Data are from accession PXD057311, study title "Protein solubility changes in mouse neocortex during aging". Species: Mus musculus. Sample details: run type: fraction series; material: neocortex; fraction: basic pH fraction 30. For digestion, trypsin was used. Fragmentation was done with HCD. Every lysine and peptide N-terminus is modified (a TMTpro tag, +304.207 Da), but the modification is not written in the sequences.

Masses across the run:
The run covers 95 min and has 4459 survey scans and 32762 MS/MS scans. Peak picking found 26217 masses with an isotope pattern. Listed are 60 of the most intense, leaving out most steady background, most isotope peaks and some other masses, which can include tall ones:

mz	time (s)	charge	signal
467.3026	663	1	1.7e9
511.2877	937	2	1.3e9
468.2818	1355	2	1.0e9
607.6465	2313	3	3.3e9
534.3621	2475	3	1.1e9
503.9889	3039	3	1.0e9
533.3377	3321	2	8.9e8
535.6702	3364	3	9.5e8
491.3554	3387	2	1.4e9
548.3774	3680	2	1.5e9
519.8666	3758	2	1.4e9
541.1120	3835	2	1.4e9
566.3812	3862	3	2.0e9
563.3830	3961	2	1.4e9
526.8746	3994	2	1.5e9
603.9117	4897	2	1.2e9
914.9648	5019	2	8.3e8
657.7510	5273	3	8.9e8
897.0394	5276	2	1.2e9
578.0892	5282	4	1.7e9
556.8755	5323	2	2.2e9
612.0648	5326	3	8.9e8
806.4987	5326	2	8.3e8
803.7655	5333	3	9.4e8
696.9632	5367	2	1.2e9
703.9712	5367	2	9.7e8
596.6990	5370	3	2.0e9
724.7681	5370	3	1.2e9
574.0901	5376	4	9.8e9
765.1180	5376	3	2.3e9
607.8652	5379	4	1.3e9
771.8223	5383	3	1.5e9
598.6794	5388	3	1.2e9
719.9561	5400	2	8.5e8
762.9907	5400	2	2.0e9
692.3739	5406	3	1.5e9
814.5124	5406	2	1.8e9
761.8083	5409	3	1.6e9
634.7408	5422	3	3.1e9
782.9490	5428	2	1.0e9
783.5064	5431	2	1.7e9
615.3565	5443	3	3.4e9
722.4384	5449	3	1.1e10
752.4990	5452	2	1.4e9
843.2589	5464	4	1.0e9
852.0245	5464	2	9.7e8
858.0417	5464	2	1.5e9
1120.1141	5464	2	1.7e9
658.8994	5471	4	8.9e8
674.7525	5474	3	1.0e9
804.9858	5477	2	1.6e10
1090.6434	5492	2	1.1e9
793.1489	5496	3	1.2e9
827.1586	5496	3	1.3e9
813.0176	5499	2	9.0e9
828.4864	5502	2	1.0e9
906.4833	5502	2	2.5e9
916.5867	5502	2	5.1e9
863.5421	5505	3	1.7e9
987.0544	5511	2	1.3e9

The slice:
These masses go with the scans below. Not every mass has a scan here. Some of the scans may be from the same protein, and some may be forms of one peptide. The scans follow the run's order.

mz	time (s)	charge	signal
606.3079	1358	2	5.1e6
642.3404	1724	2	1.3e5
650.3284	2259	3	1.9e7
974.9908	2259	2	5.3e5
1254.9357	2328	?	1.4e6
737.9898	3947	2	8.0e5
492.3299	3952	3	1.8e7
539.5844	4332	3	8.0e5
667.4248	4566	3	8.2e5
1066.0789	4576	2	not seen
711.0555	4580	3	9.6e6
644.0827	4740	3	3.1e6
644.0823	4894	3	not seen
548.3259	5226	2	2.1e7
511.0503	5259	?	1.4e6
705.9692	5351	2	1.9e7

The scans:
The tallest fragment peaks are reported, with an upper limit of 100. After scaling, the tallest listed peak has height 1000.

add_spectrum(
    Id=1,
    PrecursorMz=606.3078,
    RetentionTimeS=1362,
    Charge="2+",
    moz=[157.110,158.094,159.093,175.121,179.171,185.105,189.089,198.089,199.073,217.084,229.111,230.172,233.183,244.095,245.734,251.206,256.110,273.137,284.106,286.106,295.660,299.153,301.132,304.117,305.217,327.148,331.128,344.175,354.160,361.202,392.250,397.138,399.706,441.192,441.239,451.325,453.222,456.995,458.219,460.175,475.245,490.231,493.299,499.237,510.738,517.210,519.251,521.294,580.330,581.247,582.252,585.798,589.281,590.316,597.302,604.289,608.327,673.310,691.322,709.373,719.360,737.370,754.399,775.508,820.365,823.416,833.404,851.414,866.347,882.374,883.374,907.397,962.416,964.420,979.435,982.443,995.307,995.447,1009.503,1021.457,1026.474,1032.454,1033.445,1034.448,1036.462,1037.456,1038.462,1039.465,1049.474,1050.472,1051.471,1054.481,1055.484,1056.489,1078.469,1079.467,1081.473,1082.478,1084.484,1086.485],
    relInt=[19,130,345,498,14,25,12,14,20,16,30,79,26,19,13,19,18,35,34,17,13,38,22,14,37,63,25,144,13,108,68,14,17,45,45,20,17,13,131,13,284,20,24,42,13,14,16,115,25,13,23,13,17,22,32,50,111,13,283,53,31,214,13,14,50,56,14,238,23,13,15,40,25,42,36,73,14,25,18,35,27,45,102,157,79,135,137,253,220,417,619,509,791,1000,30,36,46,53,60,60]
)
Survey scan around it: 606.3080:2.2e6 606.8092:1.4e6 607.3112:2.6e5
Identified fragments: 175.121 is y1 | 361.202 is y2 | 475.245 is y3 | 604.289 is y4 | 691.322 is y5 | 820.365 is y6 | 392.250 is b1 | 521.294 is b2 | 608.327 is b3 | 737.370 is b4 | 851.414 is b5 | 157.110 is y1-H2O | 158.094 is y1-NH3 | 344.175 is y2-NH3 | 458.219 is y3-NH3 | 673.310 is y5-H2O | 590.316 is b3-H2O | 719.360 is b4-H2O | 833.404 is b5-H2O | 493.299 is a2 | 580.330 is a3 | 709.373 is a4 | 823.416 is a5 | 597.302 is precursor-H2O 2+ | 331.128 is internal-SEN | 460.175 is internal-ESEN | 517.210 is internal-SENW | 159.093 is imm. W | 305.217 is whole tag
Putative IDs:
* SESENWR	0.99
Source protein: GRB10-interacting GYF protein 2 (Gigyf2, Q6Y7W8)

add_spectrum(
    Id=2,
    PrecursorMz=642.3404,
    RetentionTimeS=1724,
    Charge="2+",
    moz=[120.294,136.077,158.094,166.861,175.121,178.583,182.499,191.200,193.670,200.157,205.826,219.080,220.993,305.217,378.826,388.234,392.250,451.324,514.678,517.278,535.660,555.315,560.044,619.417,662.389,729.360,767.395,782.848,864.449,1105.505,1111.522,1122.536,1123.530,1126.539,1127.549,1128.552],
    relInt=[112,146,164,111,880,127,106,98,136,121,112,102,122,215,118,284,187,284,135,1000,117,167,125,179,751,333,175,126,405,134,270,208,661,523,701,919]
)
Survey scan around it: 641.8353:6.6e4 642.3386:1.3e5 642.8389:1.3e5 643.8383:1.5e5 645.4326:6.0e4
Identified fragments: 175.121 is y1 | 388.234 is y3 | 517.278 is y4 | 729.360 is y6 | 392.250 is b1 | 555.315 is b2 | 767.395 is b4 | 158.094 is y1-NH3 | 136.077 is imm. Y | 305.217 is whole tag
Putative IDs:
* SYPDENVR	0.70
Source protein: Expressed sequence AI182371 (AI182371, A2AS37), if the peptide is right

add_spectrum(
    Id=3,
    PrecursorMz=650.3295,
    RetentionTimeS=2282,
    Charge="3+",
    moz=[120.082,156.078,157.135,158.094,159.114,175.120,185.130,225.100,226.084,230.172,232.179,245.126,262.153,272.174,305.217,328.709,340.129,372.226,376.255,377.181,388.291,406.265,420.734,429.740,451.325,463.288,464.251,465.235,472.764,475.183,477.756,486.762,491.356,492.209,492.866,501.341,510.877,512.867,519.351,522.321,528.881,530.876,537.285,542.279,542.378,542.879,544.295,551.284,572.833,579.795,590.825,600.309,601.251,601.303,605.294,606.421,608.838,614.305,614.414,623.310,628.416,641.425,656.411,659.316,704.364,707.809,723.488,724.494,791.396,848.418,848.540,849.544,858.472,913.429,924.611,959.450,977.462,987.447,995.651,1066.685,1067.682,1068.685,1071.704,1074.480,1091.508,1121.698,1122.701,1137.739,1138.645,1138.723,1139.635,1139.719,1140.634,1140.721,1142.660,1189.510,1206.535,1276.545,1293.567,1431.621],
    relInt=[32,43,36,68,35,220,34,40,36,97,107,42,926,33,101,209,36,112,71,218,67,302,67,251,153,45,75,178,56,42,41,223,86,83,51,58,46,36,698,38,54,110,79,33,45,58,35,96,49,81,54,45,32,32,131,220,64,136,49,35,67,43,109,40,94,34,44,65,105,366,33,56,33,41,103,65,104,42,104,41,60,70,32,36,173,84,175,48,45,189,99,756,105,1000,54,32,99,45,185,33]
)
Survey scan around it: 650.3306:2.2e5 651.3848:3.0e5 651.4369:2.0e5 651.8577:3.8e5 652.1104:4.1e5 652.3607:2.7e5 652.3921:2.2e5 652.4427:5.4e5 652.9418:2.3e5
Identified fragments: 175.120 is y1 | 262.153 is y2 | 377.181 is y3 | 492.209 is y4 | 605.294 is y5 | 704.364 is y6 | 791.396 is y7 | 848.418 is y8 | 977.462 is y9 | 1091.508 is y10 | 1206.535 is y11 | 1293.567 is y12 | 406.265 is b1 | 519.351 is b2 | 656.411 is b3 | 328.709 is b3 2+ | 372.226 is b4 2+ | 858.472 is b5 | 429.740 is b5 2+ | 486.762 is b6 2+ | 551.284 is b7 2+ | 579.795 is b8 2+ | 623.310 is b9 2+ | 158.094 is y1-NH3 | 245.126 is y2-NH3 | 475.183 is y4-NH3 | 959.450 is y9-H2O | 1074.480 is y10-NH3 | 1189.510 is y11-NH3 | 1276.545 is y12-NH3 | 501.341 is b2-H2O | 420.734 is b5-H2O 2+ | 477.756 is b6-H2O 2+ | 542.279 is b7-H2O 2+ | 614.305 is b9-H2O 2+ | 491.356 is a2 | 628.416 is a3 | 225.100 is internal-HS | 340.129 is internal-HSD | 305.217 is whole tag
Putative IDs:
* TLHSDNEGSVIDDSR	0.99
Source protein: AH receptor-interacting protein (Aip, O08915)

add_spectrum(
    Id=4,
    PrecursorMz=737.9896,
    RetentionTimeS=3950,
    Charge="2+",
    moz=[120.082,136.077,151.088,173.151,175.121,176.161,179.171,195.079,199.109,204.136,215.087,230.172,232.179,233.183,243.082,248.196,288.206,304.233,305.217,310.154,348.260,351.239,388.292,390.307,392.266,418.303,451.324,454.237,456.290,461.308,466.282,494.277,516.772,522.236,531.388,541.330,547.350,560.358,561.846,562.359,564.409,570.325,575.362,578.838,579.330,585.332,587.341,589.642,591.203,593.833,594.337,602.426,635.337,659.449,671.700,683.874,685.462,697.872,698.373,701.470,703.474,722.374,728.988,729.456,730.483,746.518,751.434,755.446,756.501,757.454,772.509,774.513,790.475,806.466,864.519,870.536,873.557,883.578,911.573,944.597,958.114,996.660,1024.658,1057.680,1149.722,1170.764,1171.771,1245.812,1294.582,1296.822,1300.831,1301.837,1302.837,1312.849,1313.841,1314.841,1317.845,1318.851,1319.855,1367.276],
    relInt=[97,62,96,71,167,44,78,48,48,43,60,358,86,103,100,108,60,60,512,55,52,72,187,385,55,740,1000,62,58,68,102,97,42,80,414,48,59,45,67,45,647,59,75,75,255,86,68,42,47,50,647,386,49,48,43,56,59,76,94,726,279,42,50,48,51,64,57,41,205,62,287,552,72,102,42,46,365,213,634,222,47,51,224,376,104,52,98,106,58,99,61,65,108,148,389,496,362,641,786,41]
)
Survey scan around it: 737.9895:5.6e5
Identified fragments: 451.324 is y1 | 564.409 is y2 | 701.470 is y3 | 772.509 is y4 | 873.557 is y5 | 944.597 is y6 | 1057.680 is y7 | 418.303 is b1 | 531.388 is b2 | 602.426 is b3 | 703.474 is b4 | 774.513 is b5 | 911.573 is b6 | 456.290 is b6 2+ | 1024.658 is b7 | 685.462 is b4-H2O | 756.501 is b5-H2O | 390.307 is a1 | 746.518 is a5 | 883.578 is a6 | 996.660 is a7 | 728.988 is precursor-H2O 2+ | 310.154 is internal-TAH | 305.217 is whole tag
Putative IDs:
* IIATAHIK	0.99
Source protein: Proton-coupled zinc antiporter SLC30A1 (Slc30a1, Q60738)

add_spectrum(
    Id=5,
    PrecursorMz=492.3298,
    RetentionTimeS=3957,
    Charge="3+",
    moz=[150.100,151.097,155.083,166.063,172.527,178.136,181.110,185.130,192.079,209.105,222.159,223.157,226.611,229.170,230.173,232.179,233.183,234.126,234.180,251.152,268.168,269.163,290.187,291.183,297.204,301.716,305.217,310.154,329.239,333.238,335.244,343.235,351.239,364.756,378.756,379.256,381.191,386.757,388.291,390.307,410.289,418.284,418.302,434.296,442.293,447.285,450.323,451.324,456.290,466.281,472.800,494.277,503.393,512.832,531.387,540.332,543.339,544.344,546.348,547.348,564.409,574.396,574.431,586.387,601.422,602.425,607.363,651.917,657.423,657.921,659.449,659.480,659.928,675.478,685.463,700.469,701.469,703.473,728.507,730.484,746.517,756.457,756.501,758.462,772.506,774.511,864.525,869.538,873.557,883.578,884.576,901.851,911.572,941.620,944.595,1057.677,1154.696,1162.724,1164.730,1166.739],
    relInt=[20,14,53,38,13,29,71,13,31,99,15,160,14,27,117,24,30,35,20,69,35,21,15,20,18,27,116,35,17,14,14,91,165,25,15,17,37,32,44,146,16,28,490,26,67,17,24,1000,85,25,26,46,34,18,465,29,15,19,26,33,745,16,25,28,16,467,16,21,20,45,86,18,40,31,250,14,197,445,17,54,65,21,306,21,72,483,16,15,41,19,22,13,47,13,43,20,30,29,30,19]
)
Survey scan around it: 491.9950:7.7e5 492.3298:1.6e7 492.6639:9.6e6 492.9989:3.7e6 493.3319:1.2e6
Same neutral mass as scan 4, in a different charge state and at about the same time. Recurring here: that scan's b6 2+, y1, y2, y3, y4, y5, y6 and y7.
Identified fragments: 451.324 is y1 | 564.409 is y2 | 701.469 is y3 | 351.239 is y3 2+ | 772.506 is y4 | 386.757 is y4 2+ | 873.557 is y5 | 944.595 is y6 | 472.800 is y6 2+ | 1057.677 is y7 | 418.302 is b1 | 531.387 is b2 | 602.425 is b3 | 703.473 is b4 | 774.511 is b5 | 911.572 is b6 | 456.290 is b6 2+ | 512.832 is b7 2+ | 434.296 is y1-NH3 | 685.463 is b4-H2O | 756.501 is b5-H2O | 447.285 is b6-H2O 2+ | 390.307 is a1 | 503.393 is a2 | 574.431 is a3 | 675.478 is a4 | 746.517 is a5 | 883.578 is a6 | 181.110 is internal-AH-CO | 185.130 is internal-IA | 209.105 is internal-AH | 223.157 is internal-HI-CO | 251.152 is internal-HI | 310.154 is internal-TAH | 381.191 is internal-ATAH | 305.217 is whole tag
Putative IDs:
* IIATAHIK	0.99
Source protein: Proton-coupled zinc antiporter SLC30A1 (Slc30a1, Q60738)

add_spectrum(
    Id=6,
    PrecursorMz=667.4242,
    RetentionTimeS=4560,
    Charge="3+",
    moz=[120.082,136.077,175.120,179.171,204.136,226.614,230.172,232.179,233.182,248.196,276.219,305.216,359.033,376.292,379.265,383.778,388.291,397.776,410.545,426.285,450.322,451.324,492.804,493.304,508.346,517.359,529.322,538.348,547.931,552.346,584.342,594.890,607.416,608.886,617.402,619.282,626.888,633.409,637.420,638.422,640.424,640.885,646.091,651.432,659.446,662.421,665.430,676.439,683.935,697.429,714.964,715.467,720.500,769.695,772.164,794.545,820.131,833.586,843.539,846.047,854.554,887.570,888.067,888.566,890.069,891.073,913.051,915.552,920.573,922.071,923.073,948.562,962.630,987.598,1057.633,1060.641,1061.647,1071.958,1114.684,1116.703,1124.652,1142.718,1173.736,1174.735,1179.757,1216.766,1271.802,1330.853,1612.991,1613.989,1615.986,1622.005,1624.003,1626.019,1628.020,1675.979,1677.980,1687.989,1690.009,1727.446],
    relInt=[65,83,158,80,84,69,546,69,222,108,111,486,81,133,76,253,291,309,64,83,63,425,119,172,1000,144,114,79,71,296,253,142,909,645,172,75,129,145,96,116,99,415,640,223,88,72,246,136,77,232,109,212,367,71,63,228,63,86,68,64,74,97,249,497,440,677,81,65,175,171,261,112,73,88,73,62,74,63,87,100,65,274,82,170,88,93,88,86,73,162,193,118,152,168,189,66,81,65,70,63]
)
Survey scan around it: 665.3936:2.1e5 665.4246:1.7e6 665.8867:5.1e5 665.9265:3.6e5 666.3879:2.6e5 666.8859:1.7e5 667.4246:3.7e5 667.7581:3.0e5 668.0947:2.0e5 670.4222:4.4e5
Identified fragments: 451.324 is y1 | 508.346 is y2 | 607.416 is y3 | 720.500 is y4 | 833.586 is y5 | 962.630 is y6 | 794.545 is b2 | 397.776 is b2 2+ | 584.342 is b5 2+ | 640.885 is b6 2+ | 697.429 is b7 2+ | 1142.718 is y8-CH4SO | 1622.005 is y9-NH3 | 1216.766 is b6-CH4SO | 646.091 is precursor-CH4SO 3+ | 305.216 is whole tag
Putative IDs:
* GKPM[Oxidation]ELIVGK	0.99
Source protein: AH receptor-interacting protein (Aip, O08915)

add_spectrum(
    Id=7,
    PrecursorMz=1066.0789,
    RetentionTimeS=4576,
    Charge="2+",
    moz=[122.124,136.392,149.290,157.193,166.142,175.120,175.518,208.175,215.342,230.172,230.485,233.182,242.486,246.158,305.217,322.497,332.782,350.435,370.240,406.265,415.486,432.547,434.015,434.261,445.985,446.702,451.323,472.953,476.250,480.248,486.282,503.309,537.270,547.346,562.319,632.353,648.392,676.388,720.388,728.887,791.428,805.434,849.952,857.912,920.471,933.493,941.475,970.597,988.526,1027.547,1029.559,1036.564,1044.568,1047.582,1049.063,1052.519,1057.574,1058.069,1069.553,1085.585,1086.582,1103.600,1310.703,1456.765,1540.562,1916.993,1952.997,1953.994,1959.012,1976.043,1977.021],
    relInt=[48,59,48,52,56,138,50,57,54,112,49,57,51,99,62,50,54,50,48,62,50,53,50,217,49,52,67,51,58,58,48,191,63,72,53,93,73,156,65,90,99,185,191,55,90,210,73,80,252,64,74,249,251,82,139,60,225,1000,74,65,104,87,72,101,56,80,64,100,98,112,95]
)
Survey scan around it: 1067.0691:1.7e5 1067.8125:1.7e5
Identified fragments: 175.120 is y1 | 246.158 is y2 | 503.309 is y4 | 632.353 is y5 | 1085.585 is y10 | 434.261 is b1 | 547.346 is b2 | 676.388 is b3 | 805.434 is b4 | 933.493 is b5 | 1103.600 is b7 | 486.282 is y4-NH3 | 1029.559 is b6-NH3 | 1086.582 is b7-NH3 | 406.265 is a1 | 648.392 is a3 | 1057.574 is precursor-NH3 2+ | 305.217 is whole tag
Putative IDs:
* ELEEQLGPVAEETRAR	0.99
Source protein: Apolipoprotein E (Apoe, P08226)

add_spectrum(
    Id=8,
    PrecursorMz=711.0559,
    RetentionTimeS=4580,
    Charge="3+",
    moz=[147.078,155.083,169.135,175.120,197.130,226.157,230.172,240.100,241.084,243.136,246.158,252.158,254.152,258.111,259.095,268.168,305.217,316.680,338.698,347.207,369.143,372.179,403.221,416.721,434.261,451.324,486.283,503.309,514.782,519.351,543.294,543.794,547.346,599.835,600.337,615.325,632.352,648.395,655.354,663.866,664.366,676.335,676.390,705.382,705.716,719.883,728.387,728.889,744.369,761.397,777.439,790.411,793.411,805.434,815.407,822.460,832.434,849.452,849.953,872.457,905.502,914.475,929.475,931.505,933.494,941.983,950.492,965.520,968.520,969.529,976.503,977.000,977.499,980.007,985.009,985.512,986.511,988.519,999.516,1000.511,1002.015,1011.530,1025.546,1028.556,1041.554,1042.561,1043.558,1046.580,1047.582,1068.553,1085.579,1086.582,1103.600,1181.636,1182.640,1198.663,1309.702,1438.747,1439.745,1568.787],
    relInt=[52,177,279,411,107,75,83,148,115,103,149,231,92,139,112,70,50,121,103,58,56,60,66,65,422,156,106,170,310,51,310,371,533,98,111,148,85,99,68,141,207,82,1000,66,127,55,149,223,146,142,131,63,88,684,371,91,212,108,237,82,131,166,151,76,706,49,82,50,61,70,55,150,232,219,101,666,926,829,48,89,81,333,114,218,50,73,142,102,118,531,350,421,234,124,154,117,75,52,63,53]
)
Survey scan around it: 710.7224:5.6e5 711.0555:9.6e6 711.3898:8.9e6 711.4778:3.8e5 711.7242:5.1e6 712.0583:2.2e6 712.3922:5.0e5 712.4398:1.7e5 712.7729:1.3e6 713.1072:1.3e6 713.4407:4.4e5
Same neutral mass as scan 7, at another charge and at about the same time. Shared peaks include that scan's b4, b5, b7, y1, y2, y4, y5 and y10.
Identified fragments: 175.120 is y1 | 246.158 is y2 | 503.309 is y4 | 252.158 is y4 2+ | 632.352 is y5 | 316.680 is y5 2+ | 761.397 is y6 | 832.434 is y7 | 416.721 is y7 2+ | 931.505 is y8 | 1028.556 is y9 | 514.782 is y9 2+ | 1085.579 is y10 | 543.294 is y10 2+ | 1198.663 is y11 | 599.835 is y11 2+ | 663.866 is y12 2+ | 728.387 is y13 2+ | 849.452 is y15 2+ | 434.261 is b1 | 547.346 is b2 | 676.390 is b3 | 805.434 is b4 | 933.494 is b5 | 1046.580 is b6 | 1103.600 is b7 | 486.283 is y4-NH3 | 615.325 is y5-NH3 | 744.369 is y6-NH3 | 815.407 is y7-NH3 | 914.475 is y8-NH3 | 1011.530 is y9-NH3 | 1068.553 is y10-NH3 | 1181.636 is y11-NH3 | 1309.702 is y12-NH3 | 655.354 is y12-NH3 2+ | 1438.747 is y13-NH3 | 1086.582 is b7-NH3 | 1182.640 is b8-H2O | 519.351 is a2 | 648.395 is a3 | 777.439 is a4 | 905.502 is a5 | 705.382 is precursor-NH3 3+ | 155.083 is internal-GP | 169.135 is internal-PV-CO | 197.130 is internal-PV | 240.100 is internal-EQ-H2O | 241.084 is internal-EE-H2O | 243.136 is internal-LE | 254.152 is internal-GPV | 258.111 is internal-EQ | 259.095 is internal-EE | 268.168 is internal-LGP | 372.179 is internal-LEE | 305.217 is whole tag | 543.794 is y10 2+ isotope | 600.337 is y11 2+ isotope | 664.366 is y12 2+ isotope | 705.716 is precursor-NH3 3+ isotope | 728.889 is y13 2+ isotope | 1047.582 is b6 isotope | 1439.745 is y13-NH3 isotope
Putative IDs:
* ELEEQLGPVAEETRAR	0.99
Source protein: Apolipoprotein E (Apoe, P08226)

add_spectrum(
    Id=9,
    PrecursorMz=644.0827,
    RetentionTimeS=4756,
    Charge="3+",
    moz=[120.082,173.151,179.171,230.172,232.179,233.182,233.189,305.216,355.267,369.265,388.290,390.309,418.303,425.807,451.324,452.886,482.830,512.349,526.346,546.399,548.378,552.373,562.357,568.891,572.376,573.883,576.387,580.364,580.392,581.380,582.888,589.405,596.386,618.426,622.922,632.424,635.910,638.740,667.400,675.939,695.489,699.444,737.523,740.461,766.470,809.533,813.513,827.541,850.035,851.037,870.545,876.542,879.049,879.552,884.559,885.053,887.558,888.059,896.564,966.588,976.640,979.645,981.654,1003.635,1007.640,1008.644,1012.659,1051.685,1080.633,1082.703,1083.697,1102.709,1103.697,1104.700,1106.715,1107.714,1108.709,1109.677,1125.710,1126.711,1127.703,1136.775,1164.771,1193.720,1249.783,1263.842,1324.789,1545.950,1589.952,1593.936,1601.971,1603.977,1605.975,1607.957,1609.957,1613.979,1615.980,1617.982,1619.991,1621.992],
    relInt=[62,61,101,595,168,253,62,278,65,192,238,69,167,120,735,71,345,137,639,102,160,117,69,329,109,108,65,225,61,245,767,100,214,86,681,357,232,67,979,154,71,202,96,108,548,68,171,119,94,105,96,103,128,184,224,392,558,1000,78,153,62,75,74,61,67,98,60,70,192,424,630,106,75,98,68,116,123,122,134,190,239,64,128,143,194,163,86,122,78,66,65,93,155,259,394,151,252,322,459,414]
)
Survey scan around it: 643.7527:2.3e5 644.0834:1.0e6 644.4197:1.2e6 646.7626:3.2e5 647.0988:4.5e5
Identified fragments: 451.324 is y1 | 580.364 is y2 | 667.400 is y3 | 766.470 is y4 | 879.552 is y5 | 966.588 is y6 | 1080.633 is y7 | 1193.720 is y8 | 737.523 is b1 | 369.265 is b1 2+ | 425.807 is b2 2+ | 482.830 is b3 2+ | 1051.685 is b4 | 526.346 is b4 2+ | 1164.771 is b5 | 582.888 is b5 2+ | 1263.842 is b6 | 632.424 is b6 2+ | 675.939 is b7 2+ | 740.461 is b8 2+ | 562.357 is y2-H2O | 573.883 is b5-H2O 2+ | 1136.775 is a5 | 305.216 is whole tag
Putative IDs:
* KLNSLVSEK	0.99
Source protein: Intraflagellar transport protein 81 homolog (Ift81, O35594)

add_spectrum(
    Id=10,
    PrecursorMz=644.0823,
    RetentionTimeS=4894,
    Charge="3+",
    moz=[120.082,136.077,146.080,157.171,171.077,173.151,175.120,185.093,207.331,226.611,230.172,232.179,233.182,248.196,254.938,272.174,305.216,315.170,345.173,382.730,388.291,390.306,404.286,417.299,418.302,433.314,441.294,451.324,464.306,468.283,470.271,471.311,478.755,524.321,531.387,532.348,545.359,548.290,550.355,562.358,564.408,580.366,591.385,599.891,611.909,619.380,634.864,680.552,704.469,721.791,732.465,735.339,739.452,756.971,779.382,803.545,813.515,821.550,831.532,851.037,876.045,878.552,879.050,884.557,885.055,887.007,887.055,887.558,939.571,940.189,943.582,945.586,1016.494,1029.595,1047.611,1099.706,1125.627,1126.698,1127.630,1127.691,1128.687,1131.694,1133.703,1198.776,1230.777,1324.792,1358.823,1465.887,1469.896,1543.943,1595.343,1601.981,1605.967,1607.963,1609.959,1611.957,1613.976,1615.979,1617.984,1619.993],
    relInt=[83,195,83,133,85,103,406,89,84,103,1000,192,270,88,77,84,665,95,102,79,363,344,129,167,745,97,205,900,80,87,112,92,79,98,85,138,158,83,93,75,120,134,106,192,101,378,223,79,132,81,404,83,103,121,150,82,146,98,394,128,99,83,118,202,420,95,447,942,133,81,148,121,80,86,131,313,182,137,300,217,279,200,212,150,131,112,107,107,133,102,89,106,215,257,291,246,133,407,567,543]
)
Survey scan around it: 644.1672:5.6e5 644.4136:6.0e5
Identified fragments: 451.324 is y1 | 1099.706 is y4 | 550.355 is y4 2+ | 1198.776 is y5 | 599.891 is y5 2+ | 756.971 is y8 2+ | 418.302 is b1 | 532.348 is b2 | 619.380 is b3 | 732.465 is b4 | 831.532 is b5 | 1047.611 is b7 | 433.314 is y1-H2O | 813.515 is b5-H2O | 1029.595 is b7-H2O | 390.306 is a1 | 591.385 is a3 | 704.469 is a4 | 315.170 is internal-NSL | 305.216 is whole tag
Putative IDs:
* LNSLVSEKK	0.99
Source protein: Intraflagellar transport protein 81 homolog (Ift81, O35594)

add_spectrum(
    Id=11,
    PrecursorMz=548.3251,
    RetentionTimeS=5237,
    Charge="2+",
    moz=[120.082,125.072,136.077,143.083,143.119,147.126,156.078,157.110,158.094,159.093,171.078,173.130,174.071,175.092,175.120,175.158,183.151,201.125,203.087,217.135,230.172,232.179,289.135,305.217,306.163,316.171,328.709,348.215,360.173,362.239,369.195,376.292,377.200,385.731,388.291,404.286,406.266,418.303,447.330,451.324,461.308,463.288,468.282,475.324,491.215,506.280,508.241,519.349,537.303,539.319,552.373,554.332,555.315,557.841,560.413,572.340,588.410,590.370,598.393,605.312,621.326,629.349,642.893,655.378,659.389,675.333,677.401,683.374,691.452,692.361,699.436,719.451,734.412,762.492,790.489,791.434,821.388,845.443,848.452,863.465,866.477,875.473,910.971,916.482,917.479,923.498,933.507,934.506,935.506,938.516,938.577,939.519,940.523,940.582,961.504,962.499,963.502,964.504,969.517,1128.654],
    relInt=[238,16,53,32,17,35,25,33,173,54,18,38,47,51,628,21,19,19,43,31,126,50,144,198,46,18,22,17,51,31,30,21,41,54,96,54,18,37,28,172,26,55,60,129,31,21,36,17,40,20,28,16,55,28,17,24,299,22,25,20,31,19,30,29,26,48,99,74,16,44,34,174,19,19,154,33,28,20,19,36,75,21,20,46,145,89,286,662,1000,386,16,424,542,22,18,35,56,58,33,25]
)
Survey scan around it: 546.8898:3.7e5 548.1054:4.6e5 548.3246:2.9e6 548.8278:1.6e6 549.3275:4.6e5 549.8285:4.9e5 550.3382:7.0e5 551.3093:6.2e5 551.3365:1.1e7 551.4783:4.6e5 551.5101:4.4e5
Identified fragments: 175.120 is y1 | 306.163 is y2 | 377.200 is y3 | 508.241 is y4 | 621.326 is y5 | 734.412 is y6 | 362.239 is b1 | 475.324 is b2 | 588.410 is b3 | 719.451 is b4 | 790.489 is b5 | 157.110 is y1-H2O | 158.094 is y1-NH3 | 289.135 is y2-NH3 | 360.173 is y3-NH3 | 491.215 is y4-NH3 | 447.330 is a2 | 560.413 is a3 | 691.452 is a4 | 762.492 is a5 | 539.319 is precursor-H2O 2+ | 316.171 is internal-LMA | 305.217 is whole tag
Putative IDs:
* GLLMAMR	0.99
Source protein: Metabotropic glutamate receptor 5 (Grm5, Q3UVX5)

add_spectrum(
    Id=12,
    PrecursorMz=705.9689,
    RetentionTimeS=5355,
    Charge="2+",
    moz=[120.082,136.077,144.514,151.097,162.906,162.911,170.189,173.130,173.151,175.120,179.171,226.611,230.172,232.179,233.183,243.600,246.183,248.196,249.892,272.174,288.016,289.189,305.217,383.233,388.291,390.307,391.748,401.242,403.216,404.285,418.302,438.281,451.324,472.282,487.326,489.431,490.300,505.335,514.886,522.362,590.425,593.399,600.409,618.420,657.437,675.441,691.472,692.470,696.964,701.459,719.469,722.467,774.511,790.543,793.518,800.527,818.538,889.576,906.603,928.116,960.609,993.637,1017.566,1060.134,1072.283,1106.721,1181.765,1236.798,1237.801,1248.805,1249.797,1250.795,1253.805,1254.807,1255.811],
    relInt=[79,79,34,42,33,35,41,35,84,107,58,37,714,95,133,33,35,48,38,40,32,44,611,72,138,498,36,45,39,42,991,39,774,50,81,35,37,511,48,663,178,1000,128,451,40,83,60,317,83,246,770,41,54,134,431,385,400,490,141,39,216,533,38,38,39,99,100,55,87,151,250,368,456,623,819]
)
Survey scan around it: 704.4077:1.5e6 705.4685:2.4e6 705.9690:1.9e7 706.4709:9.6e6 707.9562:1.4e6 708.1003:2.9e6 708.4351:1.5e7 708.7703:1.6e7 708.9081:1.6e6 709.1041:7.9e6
Identified fragments: 451.324 is y1 | 522.362 is y2 | 593.399 is y3 | 692.470 is y4 | 793.518 is y5 | 906.603 is y6 | 993.637 is y7 | 418.302 is b1 | 505.335 is b2 | 618.420 is b3 | 719.469 is b4 | 818.538 is b5 | 889.576 is b6 | 960.609 is b7 | 675.441 is y4-NH3 | 487.326 is b2-H2O | 600.409 is b3-H2O | 701.459 is b4-H2O | 800.527 is b5-H2O | 390.307 is a1 | 590.425 is a3 | 691.472 is a4 | 790.543 is a5 | 696.964 is precursor-H2O 2+ | 401.242 is internal-SLTV | 305.217 is whole tag
Putative IDs:
* ISLTVAAK	0.99
Source protein: Reticulophagy regulator 1 (Retreg1, Q8VE91)

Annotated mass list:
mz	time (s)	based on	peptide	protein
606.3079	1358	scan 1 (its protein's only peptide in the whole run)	SESENWR	Gigyf2 (rests on one peptide)
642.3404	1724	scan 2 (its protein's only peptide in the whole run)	SYPDENVR (uncertain)	Expressed sequence AI182371 (A2AS37), if the peptide is right (rests on one peptide)
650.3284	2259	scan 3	TLHSDNEGSVIDDSR	Aip
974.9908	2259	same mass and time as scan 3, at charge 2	TLHSDNEGSVIDDSR	Aip
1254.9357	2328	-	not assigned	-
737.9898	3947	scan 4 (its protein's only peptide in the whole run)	IIATAHIK	Slc30a1 (rests on one peptide)
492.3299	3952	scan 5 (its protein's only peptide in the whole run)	IIATAHIK	Slc30a1 (rests on one peptide)
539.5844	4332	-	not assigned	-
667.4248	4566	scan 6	GKPM[Oxidation]ELIVGK	Aip
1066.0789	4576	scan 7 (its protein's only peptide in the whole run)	ELEEQLGPVAEETRAR	Apoe (rests on one peptide)
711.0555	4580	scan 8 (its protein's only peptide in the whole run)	ELEEQLGPVAEETRAR	Apoe (rests on one peptide)
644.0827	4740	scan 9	KLNSLVSEK	Ift81
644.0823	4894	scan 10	LNSLVSEKK	Ift81
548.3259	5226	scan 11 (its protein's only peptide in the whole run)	GLLMAMR	Grm5 (rests on one peptide)
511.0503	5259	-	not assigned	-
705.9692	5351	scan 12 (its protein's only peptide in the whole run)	ISLTVAAK	Retreg1 (rests on one peptide)

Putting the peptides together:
- Scans 3 and 6: 2 peptides of AH receptor-interacting protein (Aip, O08915). These scans cover residues 40-54 and 57-66 of its 330 residues.
- Scans 9 and 10: 2 peptides of Intraflagellar transport protein 81 homolog (Ift81, O35594). These scans cover residues 492-501 of its 676 residues.